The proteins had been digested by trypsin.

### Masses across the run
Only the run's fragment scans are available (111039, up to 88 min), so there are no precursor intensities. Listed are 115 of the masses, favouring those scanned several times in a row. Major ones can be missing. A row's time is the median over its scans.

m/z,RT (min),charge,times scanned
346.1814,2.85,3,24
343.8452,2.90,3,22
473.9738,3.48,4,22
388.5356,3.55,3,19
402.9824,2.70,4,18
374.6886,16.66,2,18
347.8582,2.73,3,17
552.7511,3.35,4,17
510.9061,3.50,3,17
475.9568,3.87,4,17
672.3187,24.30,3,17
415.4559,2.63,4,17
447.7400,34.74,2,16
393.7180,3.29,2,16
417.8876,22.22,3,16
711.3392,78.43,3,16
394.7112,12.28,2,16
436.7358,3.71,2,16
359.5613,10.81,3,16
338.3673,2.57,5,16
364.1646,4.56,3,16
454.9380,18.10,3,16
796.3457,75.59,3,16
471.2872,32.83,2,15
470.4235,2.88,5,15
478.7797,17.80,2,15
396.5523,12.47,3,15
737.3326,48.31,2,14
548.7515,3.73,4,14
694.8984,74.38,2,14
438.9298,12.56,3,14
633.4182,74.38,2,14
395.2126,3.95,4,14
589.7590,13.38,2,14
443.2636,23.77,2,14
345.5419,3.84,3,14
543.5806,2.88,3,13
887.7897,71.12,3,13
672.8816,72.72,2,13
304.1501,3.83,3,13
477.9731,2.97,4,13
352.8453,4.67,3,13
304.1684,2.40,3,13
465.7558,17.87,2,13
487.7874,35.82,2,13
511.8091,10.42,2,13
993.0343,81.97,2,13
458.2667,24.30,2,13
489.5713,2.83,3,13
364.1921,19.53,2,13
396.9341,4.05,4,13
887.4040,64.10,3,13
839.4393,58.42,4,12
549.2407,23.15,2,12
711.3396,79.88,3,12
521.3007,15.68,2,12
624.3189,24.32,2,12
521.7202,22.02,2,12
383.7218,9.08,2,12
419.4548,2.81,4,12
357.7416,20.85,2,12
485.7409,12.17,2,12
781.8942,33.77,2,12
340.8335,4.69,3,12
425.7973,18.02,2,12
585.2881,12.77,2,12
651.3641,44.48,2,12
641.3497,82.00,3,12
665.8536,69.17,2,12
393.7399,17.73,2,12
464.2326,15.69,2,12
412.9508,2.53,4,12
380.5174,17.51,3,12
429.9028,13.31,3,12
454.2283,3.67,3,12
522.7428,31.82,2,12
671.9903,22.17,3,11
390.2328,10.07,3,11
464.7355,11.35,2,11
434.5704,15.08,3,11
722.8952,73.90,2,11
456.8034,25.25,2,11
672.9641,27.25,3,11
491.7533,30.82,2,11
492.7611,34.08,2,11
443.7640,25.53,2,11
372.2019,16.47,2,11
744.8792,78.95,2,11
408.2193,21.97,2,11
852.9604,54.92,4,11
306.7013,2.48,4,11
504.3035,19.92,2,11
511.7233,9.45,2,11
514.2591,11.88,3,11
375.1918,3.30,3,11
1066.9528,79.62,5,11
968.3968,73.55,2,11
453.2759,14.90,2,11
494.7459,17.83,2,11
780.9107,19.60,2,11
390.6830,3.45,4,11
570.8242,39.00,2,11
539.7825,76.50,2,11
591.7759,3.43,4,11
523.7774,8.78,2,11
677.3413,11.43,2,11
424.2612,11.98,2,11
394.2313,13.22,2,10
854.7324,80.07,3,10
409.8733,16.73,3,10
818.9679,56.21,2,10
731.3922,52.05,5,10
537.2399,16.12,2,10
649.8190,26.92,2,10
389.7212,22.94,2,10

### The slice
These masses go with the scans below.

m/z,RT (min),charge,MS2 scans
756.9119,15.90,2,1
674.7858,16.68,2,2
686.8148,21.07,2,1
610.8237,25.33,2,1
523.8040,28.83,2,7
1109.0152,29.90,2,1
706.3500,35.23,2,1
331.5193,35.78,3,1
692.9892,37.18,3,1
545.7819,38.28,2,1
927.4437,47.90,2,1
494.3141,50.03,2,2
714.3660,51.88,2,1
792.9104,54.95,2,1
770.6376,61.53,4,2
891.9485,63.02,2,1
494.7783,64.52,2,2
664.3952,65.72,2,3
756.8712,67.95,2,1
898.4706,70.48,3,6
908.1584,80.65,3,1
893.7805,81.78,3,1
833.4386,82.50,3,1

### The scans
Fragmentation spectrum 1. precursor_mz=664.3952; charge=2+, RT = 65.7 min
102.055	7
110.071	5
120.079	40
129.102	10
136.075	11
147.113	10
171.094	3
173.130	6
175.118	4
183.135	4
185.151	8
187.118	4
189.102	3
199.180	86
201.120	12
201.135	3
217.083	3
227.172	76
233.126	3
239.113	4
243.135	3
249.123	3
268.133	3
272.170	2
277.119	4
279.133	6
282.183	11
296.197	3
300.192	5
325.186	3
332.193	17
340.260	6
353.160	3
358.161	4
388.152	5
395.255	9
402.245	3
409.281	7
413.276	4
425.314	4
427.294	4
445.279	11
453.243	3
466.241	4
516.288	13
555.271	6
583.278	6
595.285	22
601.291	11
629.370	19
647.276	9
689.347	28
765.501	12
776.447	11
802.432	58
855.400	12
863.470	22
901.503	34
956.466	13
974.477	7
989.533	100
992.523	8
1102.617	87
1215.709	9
Ranked matches:
#1 LLLSVLDELGQK, 99%
Annotated peaks: E immonium 102.055 | y1-H2O 129.102 | y1 147.113 | a2 199.180 | b2 227.172 | internal LSV-H2O 282.183 | internal LSV 300.192 | y3 332.193 | b3 340.260 | internal LDE 358.161 | b4-H2O 409.281 | internal LLSV 413.276 | b4 427.294 | y4 445.279 | y6 689.347 | y7 802.432 | y8 901.503
Probable co-eluting peptide: THNLEPYFESFINNLR, 3+, precursor 665.33. Ions: y1 175.118 | b2 239.113 | b3 353.160 | y3 402.245 | b4 466.241 | y4 516.288 | b5 595.285 | y5 629.370 | y6 776.447 | b7 855.400 | y7 863.470 | y8 992.523

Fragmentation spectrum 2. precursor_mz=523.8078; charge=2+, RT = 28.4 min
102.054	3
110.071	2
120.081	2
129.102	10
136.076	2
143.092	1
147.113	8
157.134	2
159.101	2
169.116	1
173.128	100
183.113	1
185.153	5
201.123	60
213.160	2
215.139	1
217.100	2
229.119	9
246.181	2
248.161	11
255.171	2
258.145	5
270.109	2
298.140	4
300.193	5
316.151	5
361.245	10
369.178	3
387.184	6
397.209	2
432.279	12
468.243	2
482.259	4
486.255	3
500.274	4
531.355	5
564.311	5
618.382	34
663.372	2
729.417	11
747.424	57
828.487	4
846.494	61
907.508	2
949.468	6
Ranked matches:
#1 SLVESVALTK, 99%
Annotated peaks: E immonium 102.054 | y1-H2O 129.102 | y1 147.113 | a2 173.128 | b2-H2O 183.113 | b2 201.123 | internal LV 213.160 | internal LT 215.139 | internal VE 229.119 | y2 248.161 | internal SVA 258.145 | internal VES-H2O 298.140 | b3 300.193 | internal VES 316.151 | y3 361.245 | y4 432.279 | y5 531.355 | y6 618.382 | y7-H2O 729.417 | y7 747.424 | y8-H2O 828.487 | y8 846.494

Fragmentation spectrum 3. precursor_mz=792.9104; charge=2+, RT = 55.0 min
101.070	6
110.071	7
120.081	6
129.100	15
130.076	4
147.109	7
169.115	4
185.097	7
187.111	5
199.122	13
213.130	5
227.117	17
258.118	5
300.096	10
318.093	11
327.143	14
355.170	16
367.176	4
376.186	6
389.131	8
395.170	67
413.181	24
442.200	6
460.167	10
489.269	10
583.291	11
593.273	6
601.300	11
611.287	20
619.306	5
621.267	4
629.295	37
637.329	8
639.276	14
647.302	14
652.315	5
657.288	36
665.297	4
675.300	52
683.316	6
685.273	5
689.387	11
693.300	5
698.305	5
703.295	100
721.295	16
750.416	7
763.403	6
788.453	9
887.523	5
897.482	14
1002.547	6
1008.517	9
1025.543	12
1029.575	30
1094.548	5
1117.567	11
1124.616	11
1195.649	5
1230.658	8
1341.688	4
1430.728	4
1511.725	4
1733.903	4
Ranked matches:
#1 PEQLDDVVSILNDK, 90%
Annotated peaks: Q immonium 101.070 | y3 376.186 | y4 489.269 | y6 689.387 | b6 698.305 | y7 788.453 | y8 887.523 | y9 1002.547 | y10 1117.567 | y11 1230.658 | y12-NH3 1341.688

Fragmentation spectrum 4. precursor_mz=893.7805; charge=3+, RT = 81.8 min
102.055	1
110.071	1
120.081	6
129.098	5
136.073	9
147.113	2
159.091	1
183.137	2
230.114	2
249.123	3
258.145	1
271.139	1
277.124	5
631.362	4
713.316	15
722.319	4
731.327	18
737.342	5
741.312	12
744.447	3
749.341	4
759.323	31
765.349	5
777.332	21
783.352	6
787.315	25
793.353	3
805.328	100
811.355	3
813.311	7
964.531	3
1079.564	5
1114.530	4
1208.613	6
Ranked matches:
#1 FEVGVFTGNYVTGVEDGYLLELEK at M+1, 90%
Annotated peaks: E immonium 102.055 | F immonium 120.081 | Y immonium 136.073 | y1 147.113 | a2 249.123 | y2-H2O 258.145 | y5 631.362 | y6 744.447 | y8 964.531 | y9 1079.564 | b10 1114.530 | y10 1208.613

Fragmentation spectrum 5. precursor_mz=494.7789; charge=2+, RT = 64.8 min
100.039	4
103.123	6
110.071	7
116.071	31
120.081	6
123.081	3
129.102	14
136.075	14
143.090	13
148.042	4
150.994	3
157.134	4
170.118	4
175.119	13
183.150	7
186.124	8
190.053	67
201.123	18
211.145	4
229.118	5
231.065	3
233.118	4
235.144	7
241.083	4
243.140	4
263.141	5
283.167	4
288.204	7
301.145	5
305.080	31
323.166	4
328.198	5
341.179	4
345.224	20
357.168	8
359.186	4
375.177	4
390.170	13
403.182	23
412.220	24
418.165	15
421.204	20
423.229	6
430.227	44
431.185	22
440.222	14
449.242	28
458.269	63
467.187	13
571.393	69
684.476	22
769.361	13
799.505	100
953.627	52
Ranked matches:
#1 (+42.01)-M(+15.99)DILLGIR, 98%
Annotated peaks: y1 175.119 | b1 190.053 | internal DI-CO 201.123 | internal DI 229.118 | b2-CH4SO 241.083 | y2 288.204 | b2 305.080 | y3-NH3 328.198 | y3 345.224 | a3 390.170 | b3 418.165 | y5 571.393 | y6 684.476 | y7 799.505

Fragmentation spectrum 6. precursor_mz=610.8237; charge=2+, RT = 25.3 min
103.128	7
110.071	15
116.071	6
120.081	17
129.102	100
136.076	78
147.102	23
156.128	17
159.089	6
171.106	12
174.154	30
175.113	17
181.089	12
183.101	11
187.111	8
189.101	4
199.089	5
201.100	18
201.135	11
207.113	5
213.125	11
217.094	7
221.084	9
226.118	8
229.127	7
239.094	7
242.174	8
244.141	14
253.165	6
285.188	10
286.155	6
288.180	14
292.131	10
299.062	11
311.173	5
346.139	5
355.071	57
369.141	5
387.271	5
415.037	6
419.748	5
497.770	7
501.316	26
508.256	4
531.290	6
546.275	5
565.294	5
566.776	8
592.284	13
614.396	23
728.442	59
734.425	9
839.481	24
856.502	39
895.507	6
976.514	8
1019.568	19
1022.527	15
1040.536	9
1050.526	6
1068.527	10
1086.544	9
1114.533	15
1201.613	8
Ranked matches:
#1 EAYQNINVLR at M+1, 99%
Annotated peaks: Y immonium 136.076 | b3-H2O 346.139 | y3 387.271 | y4 501.316 | y5 614.396 | y6 728.442 | y7-NH3 839.481 | y7 856.502 | y8 1019.568

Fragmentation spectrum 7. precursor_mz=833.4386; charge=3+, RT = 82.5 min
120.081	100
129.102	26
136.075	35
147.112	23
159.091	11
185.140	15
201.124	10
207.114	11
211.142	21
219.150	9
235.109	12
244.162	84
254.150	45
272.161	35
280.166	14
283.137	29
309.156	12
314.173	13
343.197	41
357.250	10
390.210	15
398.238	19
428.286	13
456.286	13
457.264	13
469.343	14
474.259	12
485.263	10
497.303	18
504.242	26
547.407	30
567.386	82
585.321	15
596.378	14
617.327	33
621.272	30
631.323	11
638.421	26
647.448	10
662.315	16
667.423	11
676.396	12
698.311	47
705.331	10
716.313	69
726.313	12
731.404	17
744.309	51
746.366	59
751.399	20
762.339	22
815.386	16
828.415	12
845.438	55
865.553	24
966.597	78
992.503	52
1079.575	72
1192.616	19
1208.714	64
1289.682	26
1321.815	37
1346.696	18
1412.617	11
Ranked matches:
#1 VGLQVVAYSSFGPLSFVELNNEK at M+1, 99%
Annotated peaks: F immonium 120.081 | a2 129.102 | Y immonium 136.075 | y1 147.112 | b4 398.238 | b5 497.303 | y4 504.242 | b6 596.378 | y5 617.327 | b7 667.423 | y6 746.366 | y7-NH3 828.415 | y7 845.438 | y8 992.503 | y10 1192.616 | y11 1289.682 | y12 1346.696

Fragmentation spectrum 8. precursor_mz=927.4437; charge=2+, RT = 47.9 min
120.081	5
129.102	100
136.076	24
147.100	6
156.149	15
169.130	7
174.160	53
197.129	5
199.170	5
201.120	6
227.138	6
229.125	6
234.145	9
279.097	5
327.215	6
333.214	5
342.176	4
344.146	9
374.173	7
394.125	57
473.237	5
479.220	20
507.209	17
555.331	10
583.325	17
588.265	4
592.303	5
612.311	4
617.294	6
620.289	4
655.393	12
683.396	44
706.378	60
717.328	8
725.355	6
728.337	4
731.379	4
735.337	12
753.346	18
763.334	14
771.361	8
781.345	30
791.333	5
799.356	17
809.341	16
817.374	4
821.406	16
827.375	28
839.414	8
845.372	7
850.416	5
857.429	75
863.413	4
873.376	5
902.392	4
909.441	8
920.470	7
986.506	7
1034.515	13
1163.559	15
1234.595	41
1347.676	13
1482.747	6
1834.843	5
Ranked matches:
#1 YDDLIAENVDPEFVSK, 99%
Annotated peaks: F immonium 120.081 | y1-H2O 129.102 | Y immonium 136.076 | y2 234.145 | b2 279.097 | y3 333.214 | internal DDL 344.146 | internal PEF 374.173 | b3 394.125 | internal PEFV 473.237 | b4 507.209 | y5-NH3 592.303 | b5 620.289 | y6 706.378 | y7 821.406 | y8 920.470 | y9 1034.515 | y10 1163.559 | y11 1234.595 | y12 1347.676

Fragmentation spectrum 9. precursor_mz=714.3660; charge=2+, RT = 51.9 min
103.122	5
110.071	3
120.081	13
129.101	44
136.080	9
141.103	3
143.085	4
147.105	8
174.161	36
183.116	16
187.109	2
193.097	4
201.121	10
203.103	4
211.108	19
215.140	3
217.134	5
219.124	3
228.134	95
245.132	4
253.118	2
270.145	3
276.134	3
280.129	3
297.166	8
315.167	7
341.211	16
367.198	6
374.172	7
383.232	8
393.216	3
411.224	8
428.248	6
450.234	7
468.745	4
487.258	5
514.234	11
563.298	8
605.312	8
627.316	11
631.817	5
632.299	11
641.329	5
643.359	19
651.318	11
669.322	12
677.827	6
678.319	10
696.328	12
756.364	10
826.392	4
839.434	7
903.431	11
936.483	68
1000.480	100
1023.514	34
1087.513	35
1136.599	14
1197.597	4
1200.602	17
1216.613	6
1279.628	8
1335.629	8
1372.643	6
Ranked matches:
#1 LNLSPFELM(+15.99)GYK, 99%
Annotated peaks: F immonium 120.081 | y1-H2O 129.101 | b2-NH3 211.108 | b2 228.134 | internal NLS 315.167 | y3 367.198 | internal PFE 374.172 | b4-NH3 411.224 | b4 428.248 | y4-CH4SO 450.234 | internal PFEL 487.258 | y4 514.234 | y5 627.316 | y6 756.364 | y7-CH4SO 839.434 | y7 903.431 | y8-CH4SO 936.483 | y8 1000.480 | y9-CH4SO 1023.514 | y9 1087.513 | y10-CH4SO 1136.599 | y10 1200.602

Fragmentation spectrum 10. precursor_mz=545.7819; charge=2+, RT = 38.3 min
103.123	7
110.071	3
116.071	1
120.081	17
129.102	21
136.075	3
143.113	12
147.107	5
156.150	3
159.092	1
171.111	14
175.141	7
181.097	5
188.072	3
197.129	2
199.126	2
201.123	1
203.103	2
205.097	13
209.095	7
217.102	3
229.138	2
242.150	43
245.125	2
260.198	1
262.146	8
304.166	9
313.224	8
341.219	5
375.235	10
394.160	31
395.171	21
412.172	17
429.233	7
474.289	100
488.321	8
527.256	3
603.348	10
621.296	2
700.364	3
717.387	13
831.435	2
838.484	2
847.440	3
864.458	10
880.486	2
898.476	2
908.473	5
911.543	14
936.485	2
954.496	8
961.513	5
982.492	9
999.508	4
Ranked matches:
#1 EPFNDILSR, 99%
Annotated peaks: F immonium 120.081 | b2-H2O 209.095 | y2-NH3 245.125 | y3 375.235 | y4 488.321 | y5 603.348 | y6-NH3 700.364 | y6 717.387 | y7-NH3 847.440 | y7 864.458 | y8 961.513

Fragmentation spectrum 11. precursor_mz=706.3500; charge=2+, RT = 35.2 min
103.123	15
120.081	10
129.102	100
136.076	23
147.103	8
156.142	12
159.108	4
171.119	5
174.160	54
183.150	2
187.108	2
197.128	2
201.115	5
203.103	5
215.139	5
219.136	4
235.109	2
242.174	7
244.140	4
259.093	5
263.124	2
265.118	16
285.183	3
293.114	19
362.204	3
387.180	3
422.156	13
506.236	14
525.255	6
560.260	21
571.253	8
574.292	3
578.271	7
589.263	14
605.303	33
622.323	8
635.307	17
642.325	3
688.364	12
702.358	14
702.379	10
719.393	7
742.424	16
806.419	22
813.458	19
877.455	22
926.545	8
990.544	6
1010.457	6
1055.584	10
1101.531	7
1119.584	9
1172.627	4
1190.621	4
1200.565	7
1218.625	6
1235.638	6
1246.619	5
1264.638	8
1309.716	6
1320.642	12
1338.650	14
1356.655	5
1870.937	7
Ranked matches:
#1 YEELASLGNM(+15.99)IR, 90%
Annotated peaks: Y immonium 136.076 | a2 265.118 | b2 293.114 | b3 422.156 | y6-NH3 702.358 | y6 719.393 | y7-CH4SO 742.424 | y7 806.419 | y8-CH4SO 813.458 | y8 877.455 | y9-CH4SO 926.545 | y9 990.544 | y10-CH4SO 1055.584 | y10 1119.584

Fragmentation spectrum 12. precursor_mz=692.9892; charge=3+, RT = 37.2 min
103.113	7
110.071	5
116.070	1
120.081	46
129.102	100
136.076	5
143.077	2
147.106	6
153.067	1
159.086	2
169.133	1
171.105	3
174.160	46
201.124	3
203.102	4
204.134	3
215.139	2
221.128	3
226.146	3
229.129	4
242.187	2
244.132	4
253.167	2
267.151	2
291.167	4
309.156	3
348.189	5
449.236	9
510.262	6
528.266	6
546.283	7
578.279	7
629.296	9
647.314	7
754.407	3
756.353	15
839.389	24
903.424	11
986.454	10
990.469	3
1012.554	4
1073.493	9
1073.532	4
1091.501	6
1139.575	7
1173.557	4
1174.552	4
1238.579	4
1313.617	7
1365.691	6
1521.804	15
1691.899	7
Ranked matches:
#1 KPTGGEEGFSTFFNETGSGK, 99%
Annotated peaks: F immonium 120.081 | y1-H2O 129.102 | y2 204.134 | b5++ 221.128 | y3 291.167 | y4 348.189 | y5 449.236 | y6 578.279 | b8 756.353 | y8 839.389 | b9 903.424 | y9 986.454 | b10 990.469 | b11-H2O 1073.493 | b11 1091.501 | y11 1174.552 | b12 1238.579

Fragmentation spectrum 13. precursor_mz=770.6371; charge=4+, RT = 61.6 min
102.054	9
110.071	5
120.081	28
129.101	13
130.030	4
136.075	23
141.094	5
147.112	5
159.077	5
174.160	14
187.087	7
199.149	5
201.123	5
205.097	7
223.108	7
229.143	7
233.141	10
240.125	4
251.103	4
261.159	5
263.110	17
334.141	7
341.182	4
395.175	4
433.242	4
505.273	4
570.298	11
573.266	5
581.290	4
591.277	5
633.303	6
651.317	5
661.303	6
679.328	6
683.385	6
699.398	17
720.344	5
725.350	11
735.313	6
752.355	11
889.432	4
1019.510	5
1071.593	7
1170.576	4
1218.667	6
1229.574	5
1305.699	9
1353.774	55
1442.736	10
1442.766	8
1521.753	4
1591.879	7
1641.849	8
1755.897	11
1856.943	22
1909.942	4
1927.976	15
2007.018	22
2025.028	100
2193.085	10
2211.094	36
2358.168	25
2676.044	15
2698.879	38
Ranked matches:
#1 YSTGSILFGEPATNAQHSFFQLIHQGTK, 50%
#2 YSTGSILFGEPATNAQHSFFQLLHQGTK, 50%
The I/L forms fit the peaks equally well.
Annotated peaks, assuming the first: E immonium 102.054 | H immonium 110.071 | F immonium 120.081 | y1-H2O 129.101 | Y immonium 136.075 | y1 147.112 | internal TG 159.077 | internal SI 201.123 | internal FG 205.097 | a2 223.108 | b2 251.103 | internal LF 261.159 | b3-H2O 334.141 | y4 433.242 | y5 570.298 | b6-H2O 591.277 | y6 683.385 | y9 1071.593 | y21-H2O++ 1170.576 | y10 1218.667 | y11 1305.699 | y12 1442.766 | y14 1641.849 | y15 1755.897 | y16 1856.943 | y17 1927.976 | y18-H2O 2007.018 | y18 2025.028 | y20-H2O 2193.085 | y20 2211.094 | y21 2358.168

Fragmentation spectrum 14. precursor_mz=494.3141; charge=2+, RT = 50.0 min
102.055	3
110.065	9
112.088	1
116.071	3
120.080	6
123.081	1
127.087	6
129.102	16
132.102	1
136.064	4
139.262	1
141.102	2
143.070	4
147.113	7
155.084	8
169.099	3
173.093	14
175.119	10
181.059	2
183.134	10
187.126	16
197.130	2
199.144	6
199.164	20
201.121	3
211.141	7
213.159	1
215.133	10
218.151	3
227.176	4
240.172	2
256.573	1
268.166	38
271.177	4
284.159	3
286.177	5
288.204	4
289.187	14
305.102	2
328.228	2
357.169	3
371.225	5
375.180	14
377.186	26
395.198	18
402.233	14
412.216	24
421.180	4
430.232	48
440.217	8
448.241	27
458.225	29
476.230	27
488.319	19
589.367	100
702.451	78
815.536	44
Ranked matches:
#1 ATLITSILR, 99%
Annotated peaks: R-NH3 immonium 112.088 | b2-H2O 155.084 | b2 173.093 | y1 175.119 | internal LI 227.176 | b3-H2O 268.166 | y2-NH3 271.177 | b3 286.177 | y2 288.204 | y4 488.319 | y5 589.367 | y6 702.451 | y7 815.536

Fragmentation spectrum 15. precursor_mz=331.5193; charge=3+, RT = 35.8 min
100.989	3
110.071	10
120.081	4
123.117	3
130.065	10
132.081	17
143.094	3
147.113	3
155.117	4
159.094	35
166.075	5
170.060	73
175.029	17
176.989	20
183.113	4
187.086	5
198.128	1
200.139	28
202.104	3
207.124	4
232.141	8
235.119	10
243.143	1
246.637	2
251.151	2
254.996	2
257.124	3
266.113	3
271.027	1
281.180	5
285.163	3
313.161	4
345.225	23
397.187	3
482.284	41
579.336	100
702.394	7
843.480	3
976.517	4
Ranked matches:
#1 WNLPHLGR, 99%
Annotated peaks: H immonium 110.071 | W immonium 159.094 | internal PH-CO 207.124 | y2 232.141 | internal PH 235.119 | internal HL 251.151 | y3 345.225 | b3-NH3 397.187 | y4 482.284 | y5 579.336

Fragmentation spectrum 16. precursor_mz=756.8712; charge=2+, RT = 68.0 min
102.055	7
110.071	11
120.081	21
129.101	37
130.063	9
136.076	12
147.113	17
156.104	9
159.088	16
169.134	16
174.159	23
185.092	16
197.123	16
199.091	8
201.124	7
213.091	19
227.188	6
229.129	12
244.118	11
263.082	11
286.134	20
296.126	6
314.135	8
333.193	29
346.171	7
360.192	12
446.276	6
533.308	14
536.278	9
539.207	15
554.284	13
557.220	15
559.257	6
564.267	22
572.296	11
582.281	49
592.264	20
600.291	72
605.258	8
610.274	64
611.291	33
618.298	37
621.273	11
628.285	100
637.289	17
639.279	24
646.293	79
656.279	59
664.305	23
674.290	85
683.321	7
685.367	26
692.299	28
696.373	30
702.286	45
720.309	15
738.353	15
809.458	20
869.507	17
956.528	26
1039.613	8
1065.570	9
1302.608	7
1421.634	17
Ranked matches:
#1 (+26.02)-EGTNEFIYSIWK, 85%
Annotated peaks: E immonium 102.055 | F immonium 120.081 | y1-H2O 129.101 | Y immonium 136.076 | y1 147.113 | a2 185.092 | b2 213.091 | b3-H2O 296.126 | b3 314.135 | y2 333.193 | y3 446.276 | y4 533.308 | b5-H2O 539.207 | b5 557.220 | y5 696.373 | y6 809.458 | y7 956.528

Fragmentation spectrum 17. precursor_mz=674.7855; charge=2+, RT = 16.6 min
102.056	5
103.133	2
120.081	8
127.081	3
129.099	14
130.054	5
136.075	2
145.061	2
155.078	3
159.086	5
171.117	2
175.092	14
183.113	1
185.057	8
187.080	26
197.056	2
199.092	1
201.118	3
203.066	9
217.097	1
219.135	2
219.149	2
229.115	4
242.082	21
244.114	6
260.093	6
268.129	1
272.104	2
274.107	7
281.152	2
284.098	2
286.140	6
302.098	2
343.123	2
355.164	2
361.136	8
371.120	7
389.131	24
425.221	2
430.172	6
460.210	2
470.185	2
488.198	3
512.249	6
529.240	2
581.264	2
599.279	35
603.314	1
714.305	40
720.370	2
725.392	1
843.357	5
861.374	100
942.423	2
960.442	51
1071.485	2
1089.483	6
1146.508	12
Ranked matches:
#1 DSGEVFDSSYSR, 99%
Annotated peaks: E immonium 102.056 | F immonium 120.081 | Y immonium 136.075 | internal SG 145.061 | b2-H2O 185.057 | b2 203.066 | internal GEV-H2O 268.129 | internal GEV 286.140 | a4 361.136 | b4-H2O 371.120 | b4 389.131 | b5-H2O 470.185 | b5 488.198 | y4 512.249 | y5-H2O 581.264 | y5 599.279 | y6 714.305 | y7-H2O 843.357 | y7 861.374 | y8-H2O 942.423 | y8 960.442 | y9 1089.483 | y10 1146.508

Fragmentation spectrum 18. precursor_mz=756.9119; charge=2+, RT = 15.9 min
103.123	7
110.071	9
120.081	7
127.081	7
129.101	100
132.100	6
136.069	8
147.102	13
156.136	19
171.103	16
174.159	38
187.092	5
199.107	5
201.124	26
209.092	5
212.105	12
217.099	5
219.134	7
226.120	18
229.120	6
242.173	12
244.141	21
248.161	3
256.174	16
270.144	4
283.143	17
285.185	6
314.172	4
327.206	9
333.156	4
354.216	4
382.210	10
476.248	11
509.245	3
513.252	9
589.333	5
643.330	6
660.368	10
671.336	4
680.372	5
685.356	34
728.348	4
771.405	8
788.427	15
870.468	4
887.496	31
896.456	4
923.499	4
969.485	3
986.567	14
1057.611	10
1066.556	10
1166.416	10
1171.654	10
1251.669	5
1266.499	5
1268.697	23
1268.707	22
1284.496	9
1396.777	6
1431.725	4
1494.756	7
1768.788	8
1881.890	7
Ranked matches:
#1 DKPNAVVQAINNTK at M+1, 99%
Annotated peaks: y1-H2O 129.101 | b2-H2O 226.120 | y2 248.161 | internal PNA 283.143 | internal VVQ 327.206 | internal PNAV 382.210 | y4 476.248 | y5 589.333 | y6 660.368 | y7-NH3 771.405 | y7 788.427 | y8-NH3 870.468 | y8 887.496 | b9 923.499 | y9 986.567 | y10 1057.611 | y11 1171.654 | y12-NH3 1251.669 | y12 1268.697

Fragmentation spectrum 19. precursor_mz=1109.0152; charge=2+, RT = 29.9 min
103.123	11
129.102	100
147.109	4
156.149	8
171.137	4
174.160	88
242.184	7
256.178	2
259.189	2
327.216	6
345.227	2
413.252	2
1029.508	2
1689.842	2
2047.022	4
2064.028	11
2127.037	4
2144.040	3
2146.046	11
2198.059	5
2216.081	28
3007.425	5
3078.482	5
Ranked matches: no reliable match

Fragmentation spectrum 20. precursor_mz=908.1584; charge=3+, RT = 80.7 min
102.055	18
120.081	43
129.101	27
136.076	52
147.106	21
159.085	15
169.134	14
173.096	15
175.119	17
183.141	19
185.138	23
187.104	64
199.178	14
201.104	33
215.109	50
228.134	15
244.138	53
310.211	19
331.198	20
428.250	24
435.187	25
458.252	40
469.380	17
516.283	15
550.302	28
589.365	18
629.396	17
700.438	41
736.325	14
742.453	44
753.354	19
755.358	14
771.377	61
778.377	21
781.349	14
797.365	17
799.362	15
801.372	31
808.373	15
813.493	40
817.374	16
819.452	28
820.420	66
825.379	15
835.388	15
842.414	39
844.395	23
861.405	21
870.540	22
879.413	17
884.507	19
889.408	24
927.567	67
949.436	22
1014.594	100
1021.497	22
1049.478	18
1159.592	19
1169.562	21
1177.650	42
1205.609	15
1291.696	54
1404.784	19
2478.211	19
Ranked matches:
#1 ALATAITSTSSNSLLNYSGGLAIDLIR, 90%
Annotated peaks: Y immonium 136.076 | y1 175.119 | internal GGL 228.134 | b5 428.250 | y5 629.396 | y6 700.438 | y8 870.540 | y9 927.567 | y10 1014.594 | y11 1177.650 | b13 1205.609 | y12 1291.696 | y13 1404.784

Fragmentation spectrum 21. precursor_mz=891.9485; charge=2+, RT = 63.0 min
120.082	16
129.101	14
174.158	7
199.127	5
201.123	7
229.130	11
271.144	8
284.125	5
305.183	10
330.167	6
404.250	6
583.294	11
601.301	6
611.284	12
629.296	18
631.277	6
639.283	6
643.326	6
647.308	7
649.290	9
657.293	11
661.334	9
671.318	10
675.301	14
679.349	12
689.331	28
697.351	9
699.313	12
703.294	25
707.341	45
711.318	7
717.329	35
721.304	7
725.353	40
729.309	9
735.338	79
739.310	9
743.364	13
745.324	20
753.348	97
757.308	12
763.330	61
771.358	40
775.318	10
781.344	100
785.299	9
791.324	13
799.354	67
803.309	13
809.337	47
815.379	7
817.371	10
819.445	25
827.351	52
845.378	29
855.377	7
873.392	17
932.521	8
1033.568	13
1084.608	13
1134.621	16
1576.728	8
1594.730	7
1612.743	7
Ranked matches:
#1 DTFGDLTTIGGAMVVTGK, 85%
Annotated peaks: F immonium 120.082 | y1-H2O 129.101 | y3 305.183 | y4 404.250 | b6-H2O 631.277 | b6 649.290 | y9 819.445 | y10 932.521 | y11 1033.568 | y12 1134.621

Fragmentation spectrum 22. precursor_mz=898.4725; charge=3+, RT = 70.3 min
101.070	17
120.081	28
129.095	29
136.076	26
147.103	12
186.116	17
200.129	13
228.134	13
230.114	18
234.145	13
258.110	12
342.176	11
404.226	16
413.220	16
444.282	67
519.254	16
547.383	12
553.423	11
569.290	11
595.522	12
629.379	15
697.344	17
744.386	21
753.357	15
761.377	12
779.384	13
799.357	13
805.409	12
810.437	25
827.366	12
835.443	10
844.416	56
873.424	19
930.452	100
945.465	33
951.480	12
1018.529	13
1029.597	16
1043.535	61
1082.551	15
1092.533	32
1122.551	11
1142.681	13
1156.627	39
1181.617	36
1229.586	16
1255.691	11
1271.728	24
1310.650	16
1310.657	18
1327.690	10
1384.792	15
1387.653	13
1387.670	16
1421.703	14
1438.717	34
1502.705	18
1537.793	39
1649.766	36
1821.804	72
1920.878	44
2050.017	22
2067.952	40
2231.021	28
Ranked matches:
#1 KDPVEQISQGVEQVILGEDGQPLSK, 99%
Annotated peaks: Q immonium 101.070 | y2 234.145 | y4 444.282 | b5 569.290 | b6 697.344 | y7 744.386 | b7 810.437 | y8 873.424 | y9 930.452 | y10 1043.535 | b10 1082.551 | y11 1156.627 | b11 1181.617 | y12 1255.691 | b12 1310.657 | b13-NH3 1421.703 | b13 1438.717 | b14 1537.793

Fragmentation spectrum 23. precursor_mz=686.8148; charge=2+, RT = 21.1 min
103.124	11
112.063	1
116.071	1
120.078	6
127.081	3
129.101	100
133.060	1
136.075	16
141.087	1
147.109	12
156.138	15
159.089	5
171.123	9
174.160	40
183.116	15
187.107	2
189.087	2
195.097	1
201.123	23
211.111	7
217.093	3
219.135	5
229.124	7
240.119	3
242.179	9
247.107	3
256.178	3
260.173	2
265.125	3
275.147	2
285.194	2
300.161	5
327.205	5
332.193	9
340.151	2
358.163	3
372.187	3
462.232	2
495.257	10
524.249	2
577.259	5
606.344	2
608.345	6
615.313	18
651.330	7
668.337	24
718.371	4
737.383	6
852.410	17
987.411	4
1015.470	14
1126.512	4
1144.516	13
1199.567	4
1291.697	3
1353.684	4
Ranked matches:
#1 EVEYDELYGQK, 99%
Annotated peaks: y1-H2O 129.101 | Y immonium 136.075 | a2 201.123 | y3 332.193 | b3-H2O 340.151 | b3 358.163 | internal LYGQ 462.232 | y4 495.257 | y5 608.345 | y6 737.383 | y7 852.410 | y8 1015.470 | y9-H2O 1126.512 | y9 1144.516

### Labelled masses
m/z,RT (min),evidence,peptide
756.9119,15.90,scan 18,DKPNAVVQAINNTK at M+1
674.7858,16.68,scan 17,DSGEVFDSSYSR
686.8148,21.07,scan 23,EVEYDELYGQK
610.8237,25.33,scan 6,EAYQNINVLR at M+1
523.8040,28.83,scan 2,SLVESVALTK
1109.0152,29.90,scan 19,unassigned
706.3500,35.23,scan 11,YEELASLGNM(+15.99)IR
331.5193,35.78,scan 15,WNLPHLGR
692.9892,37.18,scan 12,KPTGGEEGFSTFFNETGSGK
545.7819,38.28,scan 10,EPFNDILSR
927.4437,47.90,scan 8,YDDLIAENVDPEFVSK
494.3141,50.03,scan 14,ATLITSILR
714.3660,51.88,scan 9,LNLSPFELM(+15.99)GYK
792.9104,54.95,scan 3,PEQLDDVVSILNDK
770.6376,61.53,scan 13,YSTGSILFGEPATNAQHSFFQLIHQGTK (I or L uncertain)
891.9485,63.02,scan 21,DTFGDLTTIGGAMVVTGK
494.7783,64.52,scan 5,(+42.01)-M(+15.99)DILLGIR
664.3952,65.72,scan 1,LLLSVLDELGQK
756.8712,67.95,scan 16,(+26.02)-EGTNEFIYSIWK
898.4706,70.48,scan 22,KDPVEQISQGVEQVILGEDGQPLSK
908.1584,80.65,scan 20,ALATAITSTSSNSLLNYSGGLAIDLIR
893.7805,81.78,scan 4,FEVGVFTGNYVTGVEDGYLLELEK at M+1
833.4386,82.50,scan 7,VGLQVVAYSSFGPLSFVELNNEK at M+1